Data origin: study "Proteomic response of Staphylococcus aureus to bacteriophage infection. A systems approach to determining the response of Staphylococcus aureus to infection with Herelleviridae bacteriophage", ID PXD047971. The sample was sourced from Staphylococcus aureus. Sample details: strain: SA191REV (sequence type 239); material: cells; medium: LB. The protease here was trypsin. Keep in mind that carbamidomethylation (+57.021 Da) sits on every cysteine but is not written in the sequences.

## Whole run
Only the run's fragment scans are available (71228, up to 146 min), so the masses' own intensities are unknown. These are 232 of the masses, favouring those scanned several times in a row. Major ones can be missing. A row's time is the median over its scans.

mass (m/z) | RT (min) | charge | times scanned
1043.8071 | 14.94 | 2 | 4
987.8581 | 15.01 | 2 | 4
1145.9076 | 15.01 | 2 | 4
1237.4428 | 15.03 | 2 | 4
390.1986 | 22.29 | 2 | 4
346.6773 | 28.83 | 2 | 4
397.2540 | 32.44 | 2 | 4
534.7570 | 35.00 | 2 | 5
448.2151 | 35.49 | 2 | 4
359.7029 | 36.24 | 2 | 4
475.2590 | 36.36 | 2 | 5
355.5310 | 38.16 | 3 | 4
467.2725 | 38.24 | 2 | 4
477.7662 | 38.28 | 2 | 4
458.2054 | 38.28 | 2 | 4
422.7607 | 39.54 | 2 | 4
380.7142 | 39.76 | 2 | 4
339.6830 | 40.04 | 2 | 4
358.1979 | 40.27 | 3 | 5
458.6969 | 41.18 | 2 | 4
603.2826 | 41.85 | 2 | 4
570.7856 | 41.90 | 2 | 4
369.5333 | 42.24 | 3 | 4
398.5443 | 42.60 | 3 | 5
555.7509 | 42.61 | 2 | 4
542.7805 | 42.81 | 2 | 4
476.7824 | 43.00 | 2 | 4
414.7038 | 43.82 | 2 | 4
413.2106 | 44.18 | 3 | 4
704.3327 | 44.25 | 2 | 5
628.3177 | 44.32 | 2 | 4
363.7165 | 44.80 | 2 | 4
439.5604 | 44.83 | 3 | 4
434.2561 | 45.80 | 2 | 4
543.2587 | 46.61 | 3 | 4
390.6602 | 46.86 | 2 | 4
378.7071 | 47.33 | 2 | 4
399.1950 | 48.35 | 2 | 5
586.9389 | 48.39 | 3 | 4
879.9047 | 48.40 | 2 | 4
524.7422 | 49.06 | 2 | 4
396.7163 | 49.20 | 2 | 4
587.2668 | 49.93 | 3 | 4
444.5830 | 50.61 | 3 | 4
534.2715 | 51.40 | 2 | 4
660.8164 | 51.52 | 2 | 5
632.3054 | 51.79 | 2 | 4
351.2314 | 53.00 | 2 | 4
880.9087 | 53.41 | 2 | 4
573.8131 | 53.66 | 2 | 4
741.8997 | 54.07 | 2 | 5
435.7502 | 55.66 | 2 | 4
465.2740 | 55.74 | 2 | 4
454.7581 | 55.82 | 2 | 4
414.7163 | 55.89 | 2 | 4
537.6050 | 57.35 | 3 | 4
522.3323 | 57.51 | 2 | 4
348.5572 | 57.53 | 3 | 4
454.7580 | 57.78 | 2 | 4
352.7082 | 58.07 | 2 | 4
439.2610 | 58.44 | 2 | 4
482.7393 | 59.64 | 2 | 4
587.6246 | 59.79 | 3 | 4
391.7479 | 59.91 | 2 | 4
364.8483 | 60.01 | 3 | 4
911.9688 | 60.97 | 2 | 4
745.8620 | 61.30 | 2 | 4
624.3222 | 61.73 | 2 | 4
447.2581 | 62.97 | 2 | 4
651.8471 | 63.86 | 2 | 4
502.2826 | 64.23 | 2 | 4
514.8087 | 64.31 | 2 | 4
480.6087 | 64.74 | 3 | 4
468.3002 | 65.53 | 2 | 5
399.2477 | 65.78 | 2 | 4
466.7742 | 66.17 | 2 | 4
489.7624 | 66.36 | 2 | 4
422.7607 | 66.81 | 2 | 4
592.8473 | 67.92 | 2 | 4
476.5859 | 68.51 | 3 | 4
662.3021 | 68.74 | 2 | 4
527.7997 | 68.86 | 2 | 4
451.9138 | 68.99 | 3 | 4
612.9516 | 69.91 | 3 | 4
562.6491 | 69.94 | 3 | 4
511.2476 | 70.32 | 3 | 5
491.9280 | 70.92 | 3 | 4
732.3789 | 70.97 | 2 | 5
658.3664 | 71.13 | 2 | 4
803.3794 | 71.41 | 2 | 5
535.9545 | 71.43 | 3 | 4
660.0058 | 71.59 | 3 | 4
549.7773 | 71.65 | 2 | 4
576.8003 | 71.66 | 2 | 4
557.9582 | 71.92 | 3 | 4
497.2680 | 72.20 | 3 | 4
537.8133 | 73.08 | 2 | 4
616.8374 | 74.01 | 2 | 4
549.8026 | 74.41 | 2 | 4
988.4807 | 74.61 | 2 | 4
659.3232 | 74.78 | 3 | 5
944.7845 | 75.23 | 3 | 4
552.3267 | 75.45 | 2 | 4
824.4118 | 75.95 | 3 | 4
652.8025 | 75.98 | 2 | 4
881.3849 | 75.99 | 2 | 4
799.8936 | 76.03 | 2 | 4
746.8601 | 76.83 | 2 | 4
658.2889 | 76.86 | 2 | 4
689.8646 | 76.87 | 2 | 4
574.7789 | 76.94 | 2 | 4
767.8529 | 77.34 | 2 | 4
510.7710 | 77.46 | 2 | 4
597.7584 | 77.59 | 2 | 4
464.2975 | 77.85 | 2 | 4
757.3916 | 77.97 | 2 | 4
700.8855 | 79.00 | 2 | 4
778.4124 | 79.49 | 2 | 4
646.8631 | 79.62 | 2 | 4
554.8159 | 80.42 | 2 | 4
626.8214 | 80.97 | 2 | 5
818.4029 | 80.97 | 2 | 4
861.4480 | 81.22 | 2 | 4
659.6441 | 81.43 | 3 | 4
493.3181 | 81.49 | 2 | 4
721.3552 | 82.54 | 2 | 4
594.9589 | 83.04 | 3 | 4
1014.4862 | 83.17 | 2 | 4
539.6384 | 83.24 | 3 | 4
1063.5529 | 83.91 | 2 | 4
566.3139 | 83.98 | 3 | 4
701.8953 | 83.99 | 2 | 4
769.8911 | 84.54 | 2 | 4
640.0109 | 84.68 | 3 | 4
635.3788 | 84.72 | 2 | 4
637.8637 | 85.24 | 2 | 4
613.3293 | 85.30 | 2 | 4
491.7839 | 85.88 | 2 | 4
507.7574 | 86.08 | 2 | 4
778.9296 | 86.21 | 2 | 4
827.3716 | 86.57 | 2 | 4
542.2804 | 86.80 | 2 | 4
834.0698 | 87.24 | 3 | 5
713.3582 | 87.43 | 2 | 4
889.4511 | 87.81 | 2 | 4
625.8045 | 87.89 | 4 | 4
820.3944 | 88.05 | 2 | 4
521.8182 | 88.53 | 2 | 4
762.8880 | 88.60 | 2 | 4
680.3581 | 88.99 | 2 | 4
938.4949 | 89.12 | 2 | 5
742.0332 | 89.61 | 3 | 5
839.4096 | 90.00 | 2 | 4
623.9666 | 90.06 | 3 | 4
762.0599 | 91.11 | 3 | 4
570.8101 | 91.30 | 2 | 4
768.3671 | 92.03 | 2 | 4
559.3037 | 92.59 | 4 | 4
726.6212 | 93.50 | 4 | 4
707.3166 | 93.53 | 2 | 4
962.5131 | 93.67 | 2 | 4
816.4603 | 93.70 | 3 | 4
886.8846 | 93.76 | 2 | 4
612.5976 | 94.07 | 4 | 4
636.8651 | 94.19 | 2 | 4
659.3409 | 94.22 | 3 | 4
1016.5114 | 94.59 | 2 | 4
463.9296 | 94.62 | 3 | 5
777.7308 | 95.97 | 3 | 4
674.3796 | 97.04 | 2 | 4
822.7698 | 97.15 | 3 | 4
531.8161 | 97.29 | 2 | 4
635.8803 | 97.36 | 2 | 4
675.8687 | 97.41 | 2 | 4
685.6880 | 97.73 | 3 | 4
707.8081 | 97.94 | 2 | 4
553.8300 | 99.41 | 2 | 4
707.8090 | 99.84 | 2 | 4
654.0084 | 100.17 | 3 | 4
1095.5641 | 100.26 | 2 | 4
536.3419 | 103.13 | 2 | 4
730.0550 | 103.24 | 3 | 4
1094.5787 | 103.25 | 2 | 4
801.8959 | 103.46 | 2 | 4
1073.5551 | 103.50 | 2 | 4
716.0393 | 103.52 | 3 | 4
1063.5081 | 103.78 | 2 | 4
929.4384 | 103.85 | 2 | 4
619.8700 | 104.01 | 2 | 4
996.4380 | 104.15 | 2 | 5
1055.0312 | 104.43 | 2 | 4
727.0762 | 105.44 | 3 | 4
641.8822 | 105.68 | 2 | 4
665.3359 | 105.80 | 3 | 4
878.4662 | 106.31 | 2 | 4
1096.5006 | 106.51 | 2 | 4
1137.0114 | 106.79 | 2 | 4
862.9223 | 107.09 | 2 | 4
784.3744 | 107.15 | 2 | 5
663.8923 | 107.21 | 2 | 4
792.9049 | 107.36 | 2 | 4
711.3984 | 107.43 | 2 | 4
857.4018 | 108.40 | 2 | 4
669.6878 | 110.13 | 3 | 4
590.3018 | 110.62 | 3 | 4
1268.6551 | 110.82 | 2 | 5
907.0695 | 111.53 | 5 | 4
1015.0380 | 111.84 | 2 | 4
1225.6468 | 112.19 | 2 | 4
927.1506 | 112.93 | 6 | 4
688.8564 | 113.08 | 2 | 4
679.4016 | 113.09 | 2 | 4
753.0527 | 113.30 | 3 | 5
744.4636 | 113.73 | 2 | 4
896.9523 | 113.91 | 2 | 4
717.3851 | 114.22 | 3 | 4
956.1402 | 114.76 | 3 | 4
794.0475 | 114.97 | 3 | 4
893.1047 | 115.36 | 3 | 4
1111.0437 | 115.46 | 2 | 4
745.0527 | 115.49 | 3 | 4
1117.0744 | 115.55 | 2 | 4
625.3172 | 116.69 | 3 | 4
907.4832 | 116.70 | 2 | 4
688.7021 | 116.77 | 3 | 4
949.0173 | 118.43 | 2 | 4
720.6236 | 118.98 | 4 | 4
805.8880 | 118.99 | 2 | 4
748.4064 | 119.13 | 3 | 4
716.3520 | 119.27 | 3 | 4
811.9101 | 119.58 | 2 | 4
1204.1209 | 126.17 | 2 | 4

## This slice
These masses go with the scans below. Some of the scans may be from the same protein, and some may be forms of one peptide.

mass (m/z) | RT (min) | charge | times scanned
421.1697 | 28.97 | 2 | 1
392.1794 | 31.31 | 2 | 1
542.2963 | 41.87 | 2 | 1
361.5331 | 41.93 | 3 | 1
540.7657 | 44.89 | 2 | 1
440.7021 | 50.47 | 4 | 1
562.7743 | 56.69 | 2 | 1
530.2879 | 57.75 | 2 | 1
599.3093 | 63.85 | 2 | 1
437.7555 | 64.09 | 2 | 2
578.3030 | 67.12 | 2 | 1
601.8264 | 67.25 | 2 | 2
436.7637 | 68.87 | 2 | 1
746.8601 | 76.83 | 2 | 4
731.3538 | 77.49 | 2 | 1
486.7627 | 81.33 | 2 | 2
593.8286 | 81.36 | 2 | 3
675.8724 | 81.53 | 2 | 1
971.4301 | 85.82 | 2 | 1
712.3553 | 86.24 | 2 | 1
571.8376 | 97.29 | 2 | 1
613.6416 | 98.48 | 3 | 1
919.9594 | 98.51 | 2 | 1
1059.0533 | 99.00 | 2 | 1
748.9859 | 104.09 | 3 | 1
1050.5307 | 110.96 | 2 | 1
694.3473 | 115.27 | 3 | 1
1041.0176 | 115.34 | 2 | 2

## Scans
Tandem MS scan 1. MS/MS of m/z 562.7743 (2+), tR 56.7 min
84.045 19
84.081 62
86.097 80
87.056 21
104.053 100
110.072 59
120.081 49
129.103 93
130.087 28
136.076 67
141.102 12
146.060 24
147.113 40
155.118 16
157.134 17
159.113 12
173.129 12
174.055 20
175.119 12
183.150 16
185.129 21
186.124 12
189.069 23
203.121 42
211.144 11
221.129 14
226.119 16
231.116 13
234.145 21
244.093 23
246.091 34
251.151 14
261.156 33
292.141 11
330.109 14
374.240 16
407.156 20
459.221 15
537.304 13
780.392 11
Annotated peaks: 84.045 -> Imm-E-18, 84.081 -> Imm-K-17, 86.097 -> Imm-L/I, 87.056 -> Imm-N, 104.053 -> Imm-M, 129.103 -> y(1)-18, 130.087 -> y(1)-17, 136.076 -> Imm-Y, 147.113 -> y(1), 189.069 -> b(2), 246.091 -> b(3), 261.156 -> y(2), 374.240 -> y(3), 407.156 -> internal-NEY, 537.304 -> y(4), 780.392 -> y(6)
Sequences that fit: {"MGGVNEYLNK": "firm, 99%"}
Protein: Aspartyl/glutamyl-tRNA(Asn/Gln) amidotransferase subunit B (gatB, P64201)

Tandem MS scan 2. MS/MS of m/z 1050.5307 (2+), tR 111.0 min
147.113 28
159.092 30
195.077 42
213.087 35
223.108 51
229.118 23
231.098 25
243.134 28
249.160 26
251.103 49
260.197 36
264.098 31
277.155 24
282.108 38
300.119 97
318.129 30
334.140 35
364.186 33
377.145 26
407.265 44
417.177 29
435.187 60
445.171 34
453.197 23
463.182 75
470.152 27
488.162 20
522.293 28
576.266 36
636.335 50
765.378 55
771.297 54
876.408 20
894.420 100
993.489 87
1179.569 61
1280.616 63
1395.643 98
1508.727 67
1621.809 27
Annotated peaks: 147.113 -> y(1), 260.197 -> y(2), 771.297 -> b(7)
Sequences that fit: {"(-17.03)-QIMEDNGLVQISDEATLLK": "tentative, 60%", "other": "tentative, 40%"}
Protein: Aspartyl/glutamyl-tRNA(Asn/Gln) amidotransferase subunit B (gatB, P64201), if the peptide is right

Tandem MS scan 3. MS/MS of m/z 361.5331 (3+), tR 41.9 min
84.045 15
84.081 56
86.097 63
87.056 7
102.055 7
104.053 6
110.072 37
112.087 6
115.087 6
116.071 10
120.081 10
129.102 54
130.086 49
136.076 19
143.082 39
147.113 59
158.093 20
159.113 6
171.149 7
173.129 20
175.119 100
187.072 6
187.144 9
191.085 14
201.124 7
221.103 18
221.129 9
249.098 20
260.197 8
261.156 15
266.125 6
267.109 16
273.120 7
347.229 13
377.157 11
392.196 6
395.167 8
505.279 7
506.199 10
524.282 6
Annotated peaks: 84.045 -> Imm-E-18, 84.081 -> Imm-K-17, 86.097 -> Imm-L/I, 102.055 -> Imm-E, 110.072 -> Imm-H, 129.102 -> y(1)-18, 130.086 -> y(1)-17, 147.113 -> y(1), 201.124 -> a(2), 260.197 -> y(2), 347.229 -> y(3), 377.157 -> internal-EHQ-18, 395.167 -> internal-EHQ
Sequences that fit: {"VEHQEISLK": "good, 90%"}
Protein: Probable cell division protein WhiA (whiA, Q7A2U9)

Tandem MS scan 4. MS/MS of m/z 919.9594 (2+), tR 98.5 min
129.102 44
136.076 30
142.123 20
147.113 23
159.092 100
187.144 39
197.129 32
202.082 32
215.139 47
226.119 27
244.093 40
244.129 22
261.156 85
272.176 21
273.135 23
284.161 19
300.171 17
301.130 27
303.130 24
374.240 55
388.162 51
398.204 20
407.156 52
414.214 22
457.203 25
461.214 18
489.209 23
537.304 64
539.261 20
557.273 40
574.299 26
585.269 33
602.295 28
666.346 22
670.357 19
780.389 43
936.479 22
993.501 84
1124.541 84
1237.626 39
Compared with scan 1, this peptide measures about 714.37 Da heavier. Shared peaks include scan 1's y(1), y(2), y(3), y(4) and y(6).
Annotated peaks: 129.102 -> y(1)-18, 136.076 -> Imm-Y, 147.113 -> y(1), 159.092 -> Imm-W, 187.144 -> a(2), 197.129 -> b(2)-18, 202.082 -> internal-SN, 215.139 -> b(2), 244.093 -> internal-NE, 244.129 -> y(2)-17, 261.156 -> y(2), 272.176 -> internal-WL-28, 273.135 -> internal-NW-28, 284.161 -> b(3)-18, 300.171 -> internal-WL, 301.130 -> internal-NW, 303.130 -> internal-TSN, 374.240 -> y(3), 388.162 -> internal-SNW, 398.204 -> b(4)-18, 407.156 -> internal-NEY, 414.214 -> internal-NWL, 489.209 -> internal-TSNW, 537.304 -> y(4), 574.299 -> a(5), 585.269 -> b(5)-17, 602.295 -> b(5), 666.346 -> y(5), 780.389 -> y(6), 936.479 -> y(8), 993.501 -> y(9), 1124.541 -> y(10), 1237.626 -> y(11)
Sequences that fit: {"LTSNWLMGGVNEYLNK": "firm, 99%"}
Protein: Aspartyl/glutamyl-tRNA(Asn/Gln) amidotransferase subunit B (gatB, P64201)

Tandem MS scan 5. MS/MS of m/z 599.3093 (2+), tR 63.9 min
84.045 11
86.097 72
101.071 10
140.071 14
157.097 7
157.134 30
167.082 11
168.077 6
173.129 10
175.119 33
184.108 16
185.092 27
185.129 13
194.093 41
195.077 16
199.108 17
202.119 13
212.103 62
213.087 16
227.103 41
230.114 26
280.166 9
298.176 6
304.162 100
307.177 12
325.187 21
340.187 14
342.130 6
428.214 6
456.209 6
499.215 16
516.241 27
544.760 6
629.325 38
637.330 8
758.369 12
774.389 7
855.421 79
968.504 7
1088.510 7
Annotated peaks: 84.045 -> Imm-E-18, 86.097 -> Imm-L/I, 101.071 -> a(1), 175.119 -> y(1), 199.108 -> internal-PE-28, 202.119 -> a(2), 212.103 -> b(2)-18, 213.087 -> b(2)-17, 227.103 -> internal-PE, 230.114 -> b(2), 304.162 -> y(2), 325.187 -> b(3)-18, 340.187 -> internal-IPE, 342.130 -> internal-PDE, 428.214 -> y(7)(2+), 499.215 -> y(4)-17, 516.241 -> y(4), 629.325 -> y(5), 758.369 -> y(6), 855.421 -> y(7), 968.504 -> y(8)
Sequences that fit: {"QTIPELPDER": "firm, 99%"}
Protein: Aspartyl/glutamyl-tRNA(Asn/Gln) amidotransferase subunit B (gatB, P64201)

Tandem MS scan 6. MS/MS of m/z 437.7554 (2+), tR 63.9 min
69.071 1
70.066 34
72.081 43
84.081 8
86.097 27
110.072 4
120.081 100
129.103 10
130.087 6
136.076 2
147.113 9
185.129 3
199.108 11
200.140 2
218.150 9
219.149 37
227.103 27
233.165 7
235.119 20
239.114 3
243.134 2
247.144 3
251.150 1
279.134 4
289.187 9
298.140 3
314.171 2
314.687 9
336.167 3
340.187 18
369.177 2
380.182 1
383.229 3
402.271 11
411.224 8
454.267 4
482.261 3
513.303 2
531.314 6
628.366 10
Annotated peaks: 70.066 -> Imm-P, 72.081 -> Imm-V, 84.081 -> Imm-K-17, 86.097 -> Imm-L/I, 120.081 -> Imm-F, 129.103 -> y(1)-18, 130.087 -> y(1)-17, 147.113 -> y(1), 185.129 -> internal-LA, 199.108 -> internal-PE-28, 200.140 -> y(2)-18, 218.150 -> y(2), 219.149 -> a(2), 227.103 -> internal-PE, 243.134 -> internal-EL, 247.144 -> b(2), 289.187 -> y(3), 314.171 -> internal-ELA, 314.687 -> y(6)(2+), 340.187 -> internal-PEL, 402.271 -> y(4), 411.224 -> internal-PELA, 482.261 -> internal-PELAA, 513.303 -> y(5)-18, 531.314 -> y(5), 628.366 -> y(6)
Sequences that fit: {"VFPELAAK": "firm, 99%"}
Protein: Aspartyl/glutamyl-tRNA(Asn/Gln) amidotransferase subunit B (gatB, P64201)

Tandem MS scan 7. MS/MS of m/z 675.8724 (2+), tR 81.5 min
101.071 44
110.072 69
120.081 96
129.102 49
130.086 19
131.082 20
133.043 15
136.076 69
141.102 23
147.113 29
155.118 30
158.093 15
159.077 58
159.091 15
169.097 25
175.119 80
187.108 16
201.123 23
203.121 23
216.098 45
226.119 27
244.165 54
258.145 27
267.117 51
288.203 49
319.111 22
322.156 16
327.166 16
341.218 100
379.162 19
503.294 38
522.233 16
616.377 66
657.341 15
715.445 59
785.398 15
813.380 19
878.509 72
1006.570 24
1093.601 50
Annotated peaks: 101.071 -> Imm-Q, 131.082 -> a(2), 136.076 -> Imm-Y, 158.093 -> y(1)-17, 159.077 -> b(2), 169.097 -> internal-VS-18, 175.119 -> y(1), 187.108 -> internal-VS, 201.123 -> internal-LS, 216.098 -> internal-SQ, 258.145 -> b(3), 288.203 -> y(2), 327.166 -> b(4)-18, 379.162 -> internal-SQY, 503.294 -> y(4), 616.377 -> y(5), 715.445 -> y(6), 878.509 -> y(7), 1006.570 -> y(8), 1093.601 -> y(9)
Sequences that fit: {"TGVSQYVLSQLR": "firm, 99%"}
Protein: DNA-binding protein (ACR79_02900, A0A0D1IGG4)

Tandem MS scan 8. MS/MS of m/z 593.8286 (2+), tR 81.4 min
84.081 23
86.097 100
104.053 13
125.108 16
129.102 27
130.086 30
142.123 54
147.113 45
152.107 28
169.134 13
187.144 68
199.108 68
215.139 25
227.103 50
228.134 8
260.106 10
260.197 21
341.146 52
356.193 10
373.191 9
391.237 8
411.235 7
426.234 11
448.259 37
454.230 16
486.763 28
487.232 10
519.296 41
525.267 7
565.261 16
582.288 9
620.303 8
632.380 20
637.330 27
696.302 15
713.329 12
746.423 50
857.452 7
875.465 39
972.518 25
Annotated peaks: 84.081 -> Imm-K-17, 86.097 -> Imm-L/I, 104.053 -> Imm-M, 129.102 -> y(1)-18, 130.086 -> y(1)-17, 147.113 -> y(1), 187.144 -> a(2), 199.108 -> internal-TP, 215.139 -> b(2), 227.103 -> internal-PE, 228.134 -> internal-NL, 260.106 -> internal-AGM, 260.197 -> y(2), 341.146 -> internal-PEN, 356.193 -> internal-NLAG, 373.191 -> internal-LAGM, 391.237 -> y(3), 448.259 -> y(4), 454.230 -> internal-PENL, 486.763 -> y(9)(2+), 519.296 -> y(5), 525.267 -> internal-PENLA, 582.288 -> internal-PENLAG, 632.380 -> y(6), 746.423 -> y(7), 857.452 -> y(8)-18, 875.465 -> y(8), 972.518 -> y(9)
Sequences that fit: {"LTPENLAGMIK": "firm, 99%"}
Protein: Aspartyl/glutamyl-tRNA(Asn/Gln) amidotransferase subunit B (gatB, P64201)

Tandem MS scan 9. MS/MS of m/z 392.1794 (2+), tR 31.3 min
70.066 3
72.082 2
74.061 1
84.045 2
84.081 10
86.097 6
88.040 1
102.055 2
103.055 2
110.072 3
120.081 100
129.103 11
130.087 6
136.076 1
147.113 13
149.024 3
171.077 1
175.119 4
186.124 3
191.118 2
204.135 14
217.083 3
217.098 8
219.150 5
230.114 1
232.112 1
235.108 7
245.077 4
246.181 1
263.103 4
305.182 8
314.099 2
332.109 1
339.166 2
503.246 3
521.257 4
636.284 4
Annotated peaks: 74.061 -> Imm-T, 84.045 -> Imm-E-18, 84.081 -> Imm-K-17, 88.040 -> Imm-D, 102.055 -> Imm-E, 120.081 -> Imm-F, 129.103 -> y(1)-18, 130.087 -> y(1)-17, 147.113 -> y(1), 186.124 -> y(2)-18, 204.135 -> y(2), 217.083 -> internal-ES, 235.108 -> a(2), 245.077 -> internal-DE, 263.103 -> b(2), 305.182 -> y(3), 314.099 -> internal-DES-18, 332.109 -> internal-DES, 503.246 -> y(5)-18, 521.257 -> y(5), 636.284 -> y(6)
Sequences that fit: {"FDESTGK": "good, 85%", "other": "speculative, 15%"}
Protein: Aspartyl/glutamyl-tRNA(Asn/Gln) amidotransferase subunit B (gatB, P64201)

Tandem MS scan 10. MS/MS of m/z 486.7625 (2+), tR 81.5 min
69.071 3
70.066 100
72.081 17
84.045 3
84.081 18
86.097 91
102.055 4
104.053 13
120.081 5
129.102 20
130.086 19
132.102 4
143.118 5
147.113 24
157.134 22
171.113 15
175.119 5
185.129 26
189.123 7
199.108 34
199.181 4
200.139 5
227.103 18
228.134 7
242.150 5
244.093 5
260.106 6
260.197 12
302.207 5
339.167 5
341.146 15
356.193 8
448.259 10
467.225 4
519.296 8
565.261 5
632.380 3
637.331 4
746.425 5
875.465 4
Relative to scan 8, this peptide measures about 214.13 Da lighter. Recurring here: that scan's y(1), y(2), y(4), y(5), y(6), y(7) and y(8).
Annotated peaks: 70.066 -> Imm-P, 84.045 -> Imm-E-18, 84.081 -> Imm-K-17, 86.097 -> Imm-L/I, 102.055 -> Imm-E, 104.053 -> Imm-M, 129.102 -> y(1)-18, 130.086 -> y(1)-17, 147.113 -> y(1), 157.134 -> internal-LA-28, 185.129 -> internal-LA, 199.108 -> a(2), 200.139 -> internal-NL-28, 227.103 -> b(2), 228.134 -> internal-NL, 242.150 -> internal-LAG, 244.093 -> internal-EN, 260.106 -> internal-AGM, 260.197 -> y(2), 341.146 -> b(3), 356.193 -> internal-NLAG, 448.259 -> y(4), 519.296 -> y(5), 565.261 -> b(6)-17, 632.380 -> y(6), 746.425 -> y(7), 875.465 -> y(8)
Sequences that fit: {"PENLAGMIK": "firm, 99%"}
Protein: Aspartyl/glutamyl-tRNA(Asn/Gln) amidotransferase subunit B (gatB, P64201)

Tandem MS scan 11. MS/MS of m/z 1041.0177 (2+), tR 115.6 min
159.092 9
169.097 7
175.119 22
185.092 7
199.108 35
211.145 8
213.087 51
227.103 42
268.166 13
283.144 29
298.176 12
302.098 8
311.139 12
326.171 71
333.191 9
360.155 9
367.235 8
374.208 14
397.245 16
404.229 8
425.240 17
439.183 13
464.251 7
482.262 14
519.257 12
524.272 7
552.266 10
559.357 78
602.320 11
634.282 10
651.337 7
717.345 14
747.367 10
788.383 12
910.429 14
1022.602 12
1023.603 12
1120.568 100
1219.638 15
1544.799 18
Annotated peaks: 159.092 -> Imm-W, 283.144 -> a(2), 302.098 -> internal-DDA, 311.139 -> b(2), 326.171 -> internal-PDI, 333.191 -> y(2), 374.208 -> internal-PLY, 404.229 -> y(3), 425.240 -> internal-PDIV, 439.183 -> internal-PEPD, 519.257 -> y(4), 552.266 -> internal-PEPDI, 602.320 -> internal-PLYID, 634.282 -> b(5), 651.337 -> internal-PEPDIV, 717.345 -> internal-PLYIDD, 747.367 -> y(6), 910.429 -> y(7), 1120.568 -> y(9), 1219.638 -> y(10), 1544.799 -> y(13)
Sequences that fit: {"YFPEPDIVPLYIDDAWK": "firm, 99%"}
Protein: Aspartyl/glutamyl-tRNA(Asn/Gln) amidotransferase subunit B (gatB, P64201)

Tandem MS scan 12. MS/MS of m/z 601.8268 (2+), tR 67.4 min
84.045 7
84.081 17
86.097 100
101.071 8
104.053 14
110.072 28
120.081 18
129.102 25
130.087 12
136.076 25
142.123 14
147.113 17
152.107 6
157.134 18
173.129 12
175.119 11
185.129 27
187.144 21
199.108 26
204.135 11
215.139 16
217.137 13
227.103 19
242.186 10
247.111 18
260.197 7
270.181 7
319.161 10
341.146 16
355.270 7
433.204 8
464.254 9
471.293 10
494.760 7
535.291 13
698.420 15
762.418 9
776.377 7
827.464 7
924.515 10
Against scan 8, the neutral mass is about 16.00 Da heavier. Shared peaks include that scan's b(2), y(1) and y(2). Moved by the same mass, divided by the ion's charge: that scan's y(4) to 464.254, y(5) to 535.291, y(7) to 762.418, y(9)(2+) to 494.760.
Annotated peaks: 84.045 -> Imm-E-18, 84.081 -> Imm-K-17, 86.097 -> Imm-L/I, 104.053 -> Imm-M, 129.102 -> y(1)-18, 130.087 -> y(1)-17, 147.113 -> y(1), 187.144 -> a(2), 215.139 -> b(2), 242.186 -> y(2)-18, 260.197 -> y(2), 341.146 -> internal-PEN, 464.254 -> y(4), 471.293 -> y(5)-64, 494.760 -> y(9)(2+), 535.291 -> y(5), 698.420 -> y(7)-64, 762.418 -> y(7), 827.464 -> y(8)-64, 924.515 -> y(9)-64
Sequences that fit: {"LTPENLAGM(+15.99)IK": "firm, 99%"}
Protein: Aspartyl/glutamyl-tRNA(Asn/Gln) amidotransferase subunit B (gatB, P64201)

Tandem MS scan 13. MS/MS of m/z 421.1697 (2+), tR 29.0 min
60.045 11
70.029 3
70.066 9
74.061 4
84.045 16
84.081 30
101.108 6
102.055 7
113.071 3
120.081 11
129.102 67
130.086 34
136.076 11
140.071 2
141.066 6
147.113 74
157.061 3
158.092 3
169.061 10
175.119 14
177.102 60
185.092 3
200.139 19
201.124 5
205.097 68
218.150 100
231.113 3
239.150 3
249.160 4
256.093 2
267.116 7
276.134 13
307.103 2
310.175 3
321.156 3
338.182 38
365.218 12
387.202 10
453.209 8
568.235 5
Annotated peaks: 60.045 -> Imm-S, 84.045 -> Imm-E-18, 102.055 -> a(1), 136.076 -> Imm-Y, 158.092 -> y(1)-17, 169.061 -> b(2)-18, 175.119 -> y(1), 256.093 -> b(3)-18, 321.156 -> y(2)-17, 338.182 -> y(2), 453.209 -> y(3), 568.235 -> y(4)
Sequences that fit: {"EGSDDYR": "good, 90%"}
Protein: Aspartyl/glutamyl-tRNA(Asn/Gln) amidotransferase subunit B (gatB, P64201)

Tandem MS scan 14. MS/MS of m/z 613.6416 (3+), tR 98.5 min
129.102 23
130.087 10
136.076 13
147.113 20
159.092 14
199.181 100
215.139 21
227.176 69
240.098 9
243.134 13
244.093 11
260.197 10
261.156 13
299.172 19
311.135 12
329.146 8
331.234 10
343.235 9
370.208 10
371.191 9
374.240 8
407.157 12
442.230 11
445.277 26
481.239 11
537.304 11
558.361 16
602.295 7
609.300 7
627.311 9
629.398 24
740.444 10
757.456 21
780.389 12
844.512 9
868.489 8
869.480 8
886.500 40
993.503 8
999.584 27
Same neutral mass as scan 4, at another charge and at about the same time. Recurring here: scan 4's b(2), b(5), y(1), y(2), y(3), y(4), y(6) and y(9).
Annotated peaks: 129.102 -> y(1)-18, 130.087 -> y(1)-17, 136.076 -> Imm-Y, 147.113 -> y(1), 159.092 -> Imm-W, 215.139 -> b(2), 261.156 -> y(2), 374.240 -> y(3), 537.304 -> y(4), 602.295 -> b(5), 780.389 -> y(6), 993.503 -> y(9)
Sequences that fit: {"LTSNWLMGGVNEYLNK": "firm, 99%"}
Protein: Aspartyl/glutamyl-tRNA(Asn/Gln) amidotransferase subunit B (gatB, P64201)

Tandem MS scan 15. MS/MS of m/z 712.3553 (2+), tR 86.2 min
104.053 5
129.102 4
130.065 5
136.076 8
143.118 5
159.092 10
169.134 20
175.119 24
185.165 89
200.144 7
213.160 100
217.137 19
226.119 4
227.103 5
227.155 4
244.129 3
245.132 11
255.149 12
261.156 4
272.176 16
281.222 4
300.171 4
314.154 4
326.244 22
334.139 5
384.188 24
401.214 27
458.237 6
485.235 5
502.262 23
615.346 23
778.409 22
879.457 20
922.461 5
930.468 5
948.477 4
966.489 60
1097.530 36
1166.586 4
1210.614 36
Annotated peaks: 104.053 -> Imm-M, 129.102 -> y(1)-18, 136.076 -> Imm-Y, 159.092 -> Imm-W, 244.129 -> y(2)-17, 261.156 -> y(2), 272.176 -> a(2), 300.171 -> b(2), 879.457 -> y(7)
Sequences that fit: {"WLMGGVNEYLNK": "tentative, 45%", "other": "tentative, 55%"}
Protein: Aspartyl/glutamyl-tRNA(Asn/Gln) amidotransferase subunit B (gatB, P64201), if the peptide is right

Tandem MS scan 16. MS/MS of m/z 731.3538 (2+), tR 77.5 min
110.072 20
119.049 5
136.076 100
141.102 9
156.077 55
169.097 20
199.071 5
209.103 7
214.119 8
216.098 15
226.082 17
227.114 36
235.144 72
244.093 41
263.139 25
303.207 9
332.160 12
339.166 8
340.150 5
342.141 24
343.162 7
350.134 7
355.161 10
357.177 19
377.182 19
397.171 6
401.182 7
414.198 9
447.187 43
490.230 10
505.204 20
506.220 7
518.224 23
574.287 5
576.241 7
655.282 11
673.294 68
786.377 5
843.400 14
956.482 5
Annotated peaks: 110.072 -> Imm-H, 136.076 -> Imm-Y, 141.102 -> internal-PA-28, 156.077 -> y(1), 169.097 -> internal-PA, 209.103 -> y(2)-18, 214.119 -> internal-VN, 216.098 -> internal-NE-28, 226.082 -> internal-NE-18, 227.114 -> y(2), 235.144 -> a(2), 244.093 -> internal-NE, 263.139 -> b(2), 332.160 -> internal-PAY, 339.166 -> internal-NEL-18, 342.141 -> y(3), 343.162 -> internal-VNE, 350.134 -> internal-AYD, 357.177 -> internal-NEL, 377.182 -> b(3), 414.198 -> internal-NELG, 447.187 -> internal-PAYD, 505.204 -> y(4), 506.220 -> b(4), 518.224 -> internal-PAYDA, 576.241 -> y(5), 655.282 -> y(6)-18, 673.294 -> y(6), 786.377 -> y(7), 843.400 -> y(8), 956.482 -> y(9)
Sequences that fit: {"YVNELGLPAYDAH": "firm, 99%"}
Protein: Aspartyl/glutamyl-tRNA(Asn/Gln) amidotransferase subunit B (gatB, P64201)

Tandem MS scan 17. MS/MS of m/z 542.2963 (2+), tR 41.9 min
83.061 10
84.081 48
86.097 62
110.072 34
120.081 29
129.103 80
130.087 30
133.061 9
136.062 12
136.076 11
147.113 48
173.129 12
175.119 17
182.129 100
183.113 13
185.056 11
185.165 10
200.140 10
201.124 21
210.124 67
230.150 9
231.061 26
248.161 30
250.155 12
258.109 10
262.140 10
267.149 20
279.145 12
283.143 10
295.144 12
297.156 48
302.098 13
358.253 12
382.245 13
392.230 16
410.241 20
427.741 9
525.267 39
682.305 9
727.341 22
Annotated peaks: 84.081 -> Imm-K-17, 86.097 -> Imm-L/I, 110.072 -> Imm-H, 129.103 -> y(1)-18, 130.087 -> y(1)-17, 147.113 -> y(1), 201.124 -> a(2), 427.741 -> y(7)(2+)
Sequences that fit: {"VEHQEISLK at M+1": "tentative, 50%", "other": "tentative, 50%"}
Protein: Probable cell division protein WhiA (whiA, Q7A2U9), if the peptide is right

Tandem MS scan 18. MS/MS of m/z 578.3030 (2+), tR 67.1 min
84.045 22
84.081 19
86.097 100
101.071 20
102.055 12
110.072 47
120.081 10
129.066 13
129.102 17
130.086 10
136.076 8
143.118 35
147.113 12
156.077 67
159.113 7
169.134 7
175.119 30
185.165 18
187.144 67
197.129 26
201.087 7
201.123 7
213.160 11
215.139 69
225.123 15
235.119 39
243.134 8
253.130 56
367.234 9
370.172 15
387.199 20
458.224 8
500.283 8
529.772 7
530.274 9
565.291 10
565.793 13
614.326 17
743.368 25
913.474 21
Annotated peaks: 84.045 -> Imm-E-18, 86.097 -> Imm-L/I, 102.055 -> a(1), 175.119 -> y(1), 215.139 -> a(2), 225.123 -> b(2)-18, 243.134 -> b(2), 370.172 -> y(3)-17, 387.199 -> y(3), 500.283 -> y(4), 614.326 -> y(5), 743.368 -> y(6), 913.474 -> y(8)
Sequences that fit: {"EIGIENLPDR": "firm, 99%"}
Protein: Probable cell division protein WhiA (whiA, Q7A2U9)

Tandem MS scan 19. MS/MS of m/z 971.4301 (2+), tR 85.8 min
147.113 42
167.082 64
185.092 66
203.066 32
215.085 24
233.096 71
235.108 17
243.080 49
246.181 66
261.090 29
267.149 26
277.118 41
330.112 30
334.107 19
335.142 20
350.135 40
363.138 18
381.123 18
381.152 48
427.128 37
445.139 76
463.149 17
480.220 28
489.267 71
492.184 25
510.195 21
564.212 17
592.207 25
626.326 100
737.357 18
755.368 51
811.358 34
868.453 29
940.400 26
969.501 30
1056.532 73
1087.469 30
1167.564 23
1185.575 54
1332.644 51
Annotated peaks: 147.113 -> y(1), 203.066 -> internal-SD, 233.096 -> a(2), 243.080 -> b(2)-18, 246.181 -> y(2), 261.090 -> b(2), 277.118 -> internal-FE, 330.112 -> b(3)-18, 334.107 -> internal-MSD, 350.135 -> internal-SDF, 381.152 -> internal-HGAD, 445.139 -> b(4)-18, 463.149 -> b(4), 489.267 -> y(5), 592.207 -> b(5)-18, 626.326 -> y(6), 737.357 -> y(7)-18, 755.368 -> y(7), 868.453 -> y(8), 969.501 -> y(9), 1056.532 -> y(10), 1167.564 -> y(11)-18, 1185.575 -> y(11), 1332.644 -> y(12)
Sequences that fit: {"EMSDFFESTIEHGADVK": "firm, 99%"}
Protein: Aspartyl/glutamyl-tRNA(Asn/Gln) amidotransferase subunit B (gatB, P64201)

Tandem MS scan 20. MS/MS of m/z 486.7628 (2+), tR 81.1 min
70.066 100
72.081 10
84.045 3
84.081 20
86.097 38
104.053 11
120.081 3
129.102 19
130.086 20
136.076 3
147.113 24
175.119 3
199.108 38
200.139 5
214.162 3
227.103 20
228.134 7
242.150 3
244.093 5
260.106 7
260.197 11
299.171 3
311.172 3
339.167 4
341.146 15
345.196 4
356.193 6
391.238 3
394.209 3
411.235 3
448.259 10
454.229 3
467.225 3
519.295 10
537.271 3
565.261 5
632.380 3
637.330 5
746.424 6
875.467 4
The same precursor as scan 10 and at about the same time. Shared peaks include scan 10's b(3), y(1), y(2), y(4), y(5), y(6), y(7) and y(8).
Annotated peaks: 70.066 -> Imm-P, 84.045 -> Imm-E-18, 84.081 -> Imm-K-17, 86.097 -> Imm-L/I, 104.053 -> Imm-M, 129.102 -> y(1)-18, 130.086 -> y(1)-17, 147.113 -> y(1), 199.108 -> a(2), 200.139 -> internal-NL-28, 227.103 -> b(2), 228.134 -> internal-NL, 242.150 -> internal-LAG, 244.093 -> internal-EN, 260.106 -> internal-AGM, 260.197 -> y(2), 299.171 -> internal-NLA, 341.146 -> b(3), 356.193 -> internal-NLAG, 391.238 -> y(3), 448.259 -> y(4), 454.229 -> b(4), 519.295 -> y(5), 565.261 -> b(6)-17, 632.380 -> y(6), 746.424 -> y(7), 875.467 -> y(8)
Sequences that fit: {"PENLAGMIK": "firm, 99%"}
Protein: Aspartyl/glutamyl-tRNA(Asn/Gln) amidotransferase subunit B (gatB, P64201)

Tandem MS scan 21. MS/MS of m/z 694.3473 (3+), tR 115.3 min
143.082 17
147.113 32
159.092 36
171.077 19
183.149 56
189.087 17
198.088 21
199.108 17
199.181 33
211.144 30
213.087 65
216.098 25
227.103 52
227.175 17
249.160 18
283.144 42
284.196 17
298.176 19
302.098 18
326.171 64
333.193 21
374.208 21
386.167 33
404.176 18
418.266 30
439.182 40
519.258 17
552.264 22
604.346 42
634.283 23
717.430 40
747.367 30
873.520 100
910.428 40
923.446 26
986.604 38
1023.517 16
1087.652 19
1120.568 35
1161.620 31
Same neutral mass as scan 11, at another charge and at about the same time. Shared peaks include that scan's b(5), y(2), y(4), y(6), y(7) and y(9).
Annotated peaks: 147.113 -> y(1), 159.092 -> Imm-W, 283.144 -> a(2), 302.098 -> internal-DDA, 326.171 -> internal-PDI, 333.193 -> y(2), 374.208 -> internal-PLY, 439.182 -> internal-PEPD, 519.258 -> y(4), 552.264 -> internal-PEPDI, 634.283 -> b(5), 747.367 -> y(6), 910.428 -> y(7), 1023.517 -> y(8), 1120.568 -> y(9)
Sequences that fit: {"YFPEPDIVPLYIDDAWK": "firm, 99%"}
Protein: Aspartyl/glutamyl-tRNA(Asn/Gln) amidotransferase subunit B (gatB, P64201)

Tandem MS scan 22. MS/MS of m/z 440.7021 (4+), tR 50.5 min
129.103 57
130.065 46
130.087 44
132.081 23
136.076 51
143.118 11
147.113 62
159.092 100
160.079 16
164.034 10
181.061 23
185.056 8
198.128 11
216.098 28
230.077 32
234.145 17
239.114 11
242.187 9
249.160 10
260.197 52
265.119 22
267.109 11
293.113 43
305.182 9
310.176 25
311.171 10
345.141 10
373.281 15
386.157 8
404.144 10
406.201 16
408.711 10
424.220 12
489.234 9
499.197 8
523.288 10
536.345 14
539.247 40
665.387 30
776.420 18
Annotated peaks: none made
Sequences that fit: unknown

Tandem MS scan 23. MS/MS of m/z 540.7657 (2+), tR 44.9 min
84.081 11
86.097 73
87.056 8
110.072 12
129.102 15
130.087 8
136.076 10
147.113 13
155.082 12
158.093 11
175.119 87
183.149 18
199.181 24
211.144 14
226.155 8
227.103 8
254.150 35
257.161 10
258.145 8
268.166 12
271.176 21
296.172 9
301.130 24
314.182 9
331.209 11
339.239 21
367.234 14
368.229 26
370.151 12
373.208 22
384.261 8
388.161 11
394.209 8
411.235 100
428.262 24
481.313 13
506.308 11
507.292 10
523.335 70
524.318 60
Annotated peaks: 84.081 -> Imm-K-17, 86.097 -> Imm-L/I, 129.102 -> y(1)-18, 130.087 -> y(1)-17, 147.113 -> y(1), 199.181 -> a(2)
Sequences that fit: {"LIEDGTMSSK": "tentative, 60%", "other": "tentative, 40%"}
Protein: Aspartyl/glutamyl-tRNA(Asn/Gln) amidotransferase subunit B (gatB, P64201), if the peptide is right

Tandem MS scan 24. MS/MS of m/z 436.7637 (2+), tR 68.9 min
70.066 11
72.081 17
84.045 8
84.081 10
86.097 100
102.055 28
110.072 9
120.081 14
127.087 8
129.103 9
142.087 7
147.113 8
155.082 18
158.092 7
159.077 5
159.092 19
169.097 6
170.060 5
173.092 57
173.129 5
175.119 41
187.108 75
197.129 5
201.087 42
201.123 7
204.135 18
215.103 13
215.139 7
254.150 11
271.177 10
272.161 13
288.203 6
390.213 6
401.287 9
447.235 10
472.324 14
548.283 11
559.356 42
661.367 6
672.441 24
Annotated peaks: 84.045 -> Imm-E-18, 86.097 -> Imm-L/I, 102.055 -> Imm-E, 158.092 -> y(1)-17, 159.077 -> internal-SA, 173.092 -> a(2), 173.129 -> internal-LS-28, 175.119 -> y(1), 201.087 -> b(2), 201.123 -> internal-LS, 254.150 -> internal-LSA-18, 271.177 -> y(2)-17, 272.161 -> internal-LSA, 288.203 -> y(2), 401.287 -> y(3), 472.324 -> y(4), 559.356 -> y(5), 672.441 -> y(6)
Sequences that fit: {"AELSALIR": "firm, 99%"}
Protein: Probable cell division protein WhiA (whiA, Q7A2U9)

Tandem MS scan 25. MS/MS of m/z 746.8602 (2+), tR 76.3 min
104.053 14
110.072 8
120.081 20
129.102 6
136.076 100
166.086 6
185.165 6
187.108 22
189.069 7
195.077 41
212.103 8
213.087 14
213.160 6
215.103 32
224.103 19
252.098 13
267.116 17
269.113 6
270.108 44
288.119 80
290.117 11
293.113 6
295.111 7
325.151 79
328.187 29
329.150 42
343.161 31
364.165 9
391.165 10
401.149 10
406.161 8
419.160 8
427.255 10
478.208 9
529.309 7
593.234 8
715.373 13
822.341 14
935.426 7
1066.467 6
Annotated peaks: none made
Sequences that fit: not identified

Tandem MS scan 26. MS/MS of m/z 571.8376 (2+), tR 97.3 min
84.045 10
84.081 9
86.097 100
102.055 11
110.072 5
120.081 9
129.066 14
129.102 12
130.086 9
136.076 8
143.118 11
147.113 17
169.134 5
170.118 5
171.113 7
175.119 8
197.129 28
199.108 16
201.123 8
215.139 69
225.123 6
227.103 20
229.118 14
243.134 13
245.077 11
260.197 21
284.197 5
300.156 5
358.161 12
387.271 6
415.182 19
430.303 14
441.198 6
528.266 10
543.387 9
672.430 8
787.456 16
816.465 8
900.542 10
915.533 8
Annotated peaks: 84.045 -> Imm-E-18, 84.081 -> Imm-K-17, 86.097 -> Imm-L/I, 102.055 -> a(1), 129.102 -> y(1)-18, 130.086 -> y(1)-17, 143.118 -> internal-LG-28, 147.113 -> y(1), 171.113 -> internal-LG, 201.123 -> internal-LD-28, 215.139 -> a(2), 225.123 -> b(2)-18, 229.118 -> internal-LD, 243.134 -> b(2), 245.077 -> internal-DE, 260.197 -> y(2), 284.197 -> internal-LGI, 300.156 -> internal-ELG, 358.161 -> internal-LDE, 415.182 -> internal-DELG, 430.303 -> y(4), 543.387 -> y(5), 672.430 -> y(6), 787.456 -> y(7), 900.542 -> y(8)
Sequences that fit: {"EILDELGILK": "firm, 99%"}
Protein: Probable cell division protein WhiA (whiA, Q7A2U9)

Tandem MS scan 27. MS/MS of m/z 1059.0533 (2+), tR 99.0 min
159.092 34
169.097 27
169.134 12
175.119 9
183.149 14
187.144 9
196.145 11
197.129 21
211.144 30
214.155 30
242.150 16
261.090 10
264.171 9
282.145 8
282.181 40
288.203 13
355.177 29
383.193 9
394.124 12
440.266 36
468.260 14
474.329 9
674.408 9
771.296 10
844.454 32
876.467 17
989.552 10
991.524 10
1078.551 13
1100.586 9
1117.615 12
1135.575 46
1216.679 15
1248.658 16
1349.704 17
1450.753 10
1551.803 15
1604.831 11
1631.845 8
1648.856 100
Annotated peaks: 214.155 -> a(2), 242.150 -> b(2), 355.177 -> b(3)-18, 474.329 -> y(4), 674.408 -> y(6), 771.296 -> b(7)-17, 876.467 -> y(8), 989.552 -> y(9), 1100.586 -> y(10)-17, 1117.615 -> y(10), 1216.679 -> y(11)
Sequences that fit: {"QIMEDNGLVQISDEATLLK": "good, 90%"}
Protein: Aspartyl/glutamyl-tRNA(Asn/Gln) amidotransferase subunit B (gatB, P64201)

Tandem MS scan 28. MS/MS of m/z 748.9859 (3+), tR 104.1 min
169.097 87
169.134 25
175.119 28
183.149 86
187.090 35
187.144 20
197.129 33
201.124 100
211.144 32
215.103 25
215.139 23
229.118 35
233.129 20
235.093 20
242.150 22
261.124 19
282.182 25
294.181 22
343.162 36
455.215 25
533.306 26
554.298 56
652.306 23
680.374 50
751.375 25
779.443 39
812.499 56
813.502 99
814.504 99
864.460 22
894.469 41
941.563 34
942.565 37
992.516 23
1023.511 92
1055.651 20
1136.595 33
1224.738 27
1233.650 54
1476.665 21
Annotated peaks: none made
Sequences that fit: no peptide assigned

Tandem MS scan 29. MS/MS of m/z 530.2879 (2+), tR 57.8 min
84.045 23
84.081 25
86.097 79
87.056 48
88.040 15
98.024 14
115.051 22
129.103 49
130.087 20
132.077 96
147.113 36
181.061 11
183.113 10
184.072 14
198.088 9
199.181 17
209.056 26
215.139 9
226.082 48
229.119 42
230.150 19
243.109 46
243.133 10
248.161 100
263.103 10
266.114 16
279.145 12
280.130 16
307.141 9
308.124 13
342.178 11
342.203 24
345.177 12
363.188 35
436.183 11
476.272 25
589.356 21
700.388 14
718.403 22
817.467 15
Annotated peaks: 84.045 -> Imm-E-18, 84.081 -> Imm-K-17, 86.097 -> Imm-L/I, 87.056 -> a(1), 88.040 -> Imm-D, 129.103 -> y(1)-18, 130.087 -> y(1)-17, 147.113 -> y(1), 215.139 -> internal-EL-28, 226.082 -> b(2)-17, 229.119 -> internal-VE, 230.150 -> y(2)-18, 243.109 -> b(2), 243.133 -> internal-EL, 248.161 -> y(2), 342.178 -> b(3), 342.203 -> internal-VEL, 345.177 -> y(3)-18, 363.188 -> y(3), 476.272 -> y(4), 589.356 -> y(5), 700.388 -> y(6)-18, 718.403 -> y(6), 817.467 -> y(7)
Sequences that fit: {"NQVELLDTK": "firm, 99%"}
Protein: Aspartyl/glutamyl-tRNA(Asn/Gln) amidotransferase subunit B (gatB, P64201)

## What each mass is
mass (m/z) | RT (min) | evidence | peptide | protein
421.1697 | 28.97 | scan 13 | EGSDDYR | gatB
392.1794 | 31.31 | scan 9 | FDESTGK | gatB
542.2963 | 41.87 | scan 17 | VEHQEISLK at M+1 (uncertain) | whiA, if the peptide is right
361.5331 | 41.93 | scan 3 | VEHQEISLK | whiA
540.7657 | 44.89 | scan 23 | LIEDGTMSSK (uncertain) | gatB, if the peptide is right
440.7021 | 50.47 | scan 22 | unknown | -
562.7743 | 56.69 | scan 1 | MGGVNEYLNK | gatB
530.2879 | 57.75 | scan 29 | NQVELLDTK | gatB
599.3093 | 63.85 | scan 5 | QTIPELPDER | gatB
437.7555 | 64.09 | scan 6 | VFPELAAK | gatB
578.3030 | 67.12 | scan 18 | EIGIENLPDR | whiA
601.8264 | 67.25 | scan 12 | LTPENLAGM(+15.99)IK | gatB
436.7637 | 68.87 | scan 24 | AELSALIR | whiA
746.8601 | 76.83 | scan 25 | unknown | -
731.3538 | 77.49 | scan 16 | YVNELGLPAYDAH | gatB
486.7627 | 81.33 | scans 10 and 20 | PENLAGMIK | gatB
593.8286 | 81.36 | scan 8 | LTPENLAGMIK | gatB
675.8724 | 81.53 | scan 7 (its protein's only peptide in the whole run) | TGVSQYVLSQLR | DNA-binding protein (A0A0D1IGG4) (rests on one peptide)
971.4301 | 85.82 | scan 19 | EMSDFFESTIEHGADVK | gatB
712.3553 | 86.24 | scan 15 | WLMGGVNEYLNK (only a guess) | gatB, if the peptide is right
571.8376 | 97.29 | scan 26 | EILDELGILK | whiA
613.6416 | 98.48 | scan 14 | LTSNWLMGGVNEYLNK | gatB
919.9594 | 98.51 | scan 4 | LTSNWLMGGVNEYLNK | gatB
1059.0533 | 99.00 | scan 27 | QIMEDNGLVQISDEATLLK | gatB
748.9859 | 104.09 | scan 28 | unknown | -
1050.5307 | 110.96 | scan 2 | (-17.03)-QIMEDNGLVQISDEATLLK (uncertain) | gatB, if the peptide is right
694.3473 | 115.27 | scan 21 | YFPEPDIVPLYIDDAWK | gatB
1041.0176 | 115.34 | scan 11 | YFPEPDIVPLYIDDAWK | gatB

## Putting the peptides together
- Scans 1, 4, 5, 6, 8, 9, 10, 11, 12, 13, 14, 16, 19, 20, 21, 27 and 29: 13 peptides of Aspartyl/glutamyl-tRNA(Asn/Gln) amidotransferase subunit B (gatB, P64201). These scans cover residues 248-254, 262-285, 290-299, 303-315, 322-374, 389-396 and 402-420 of its 475 residues. Scans 2, 15 and 23 may belong here too.
- Scans 3, 18, 24 and 26: 4 peptides of Probable cell division protein WhiA (whiA, Q7A2U9). These scans cover residues 23-30, 95-104, 250-259 and 268-276 of its 314 residues. Scan 17 may belong here too.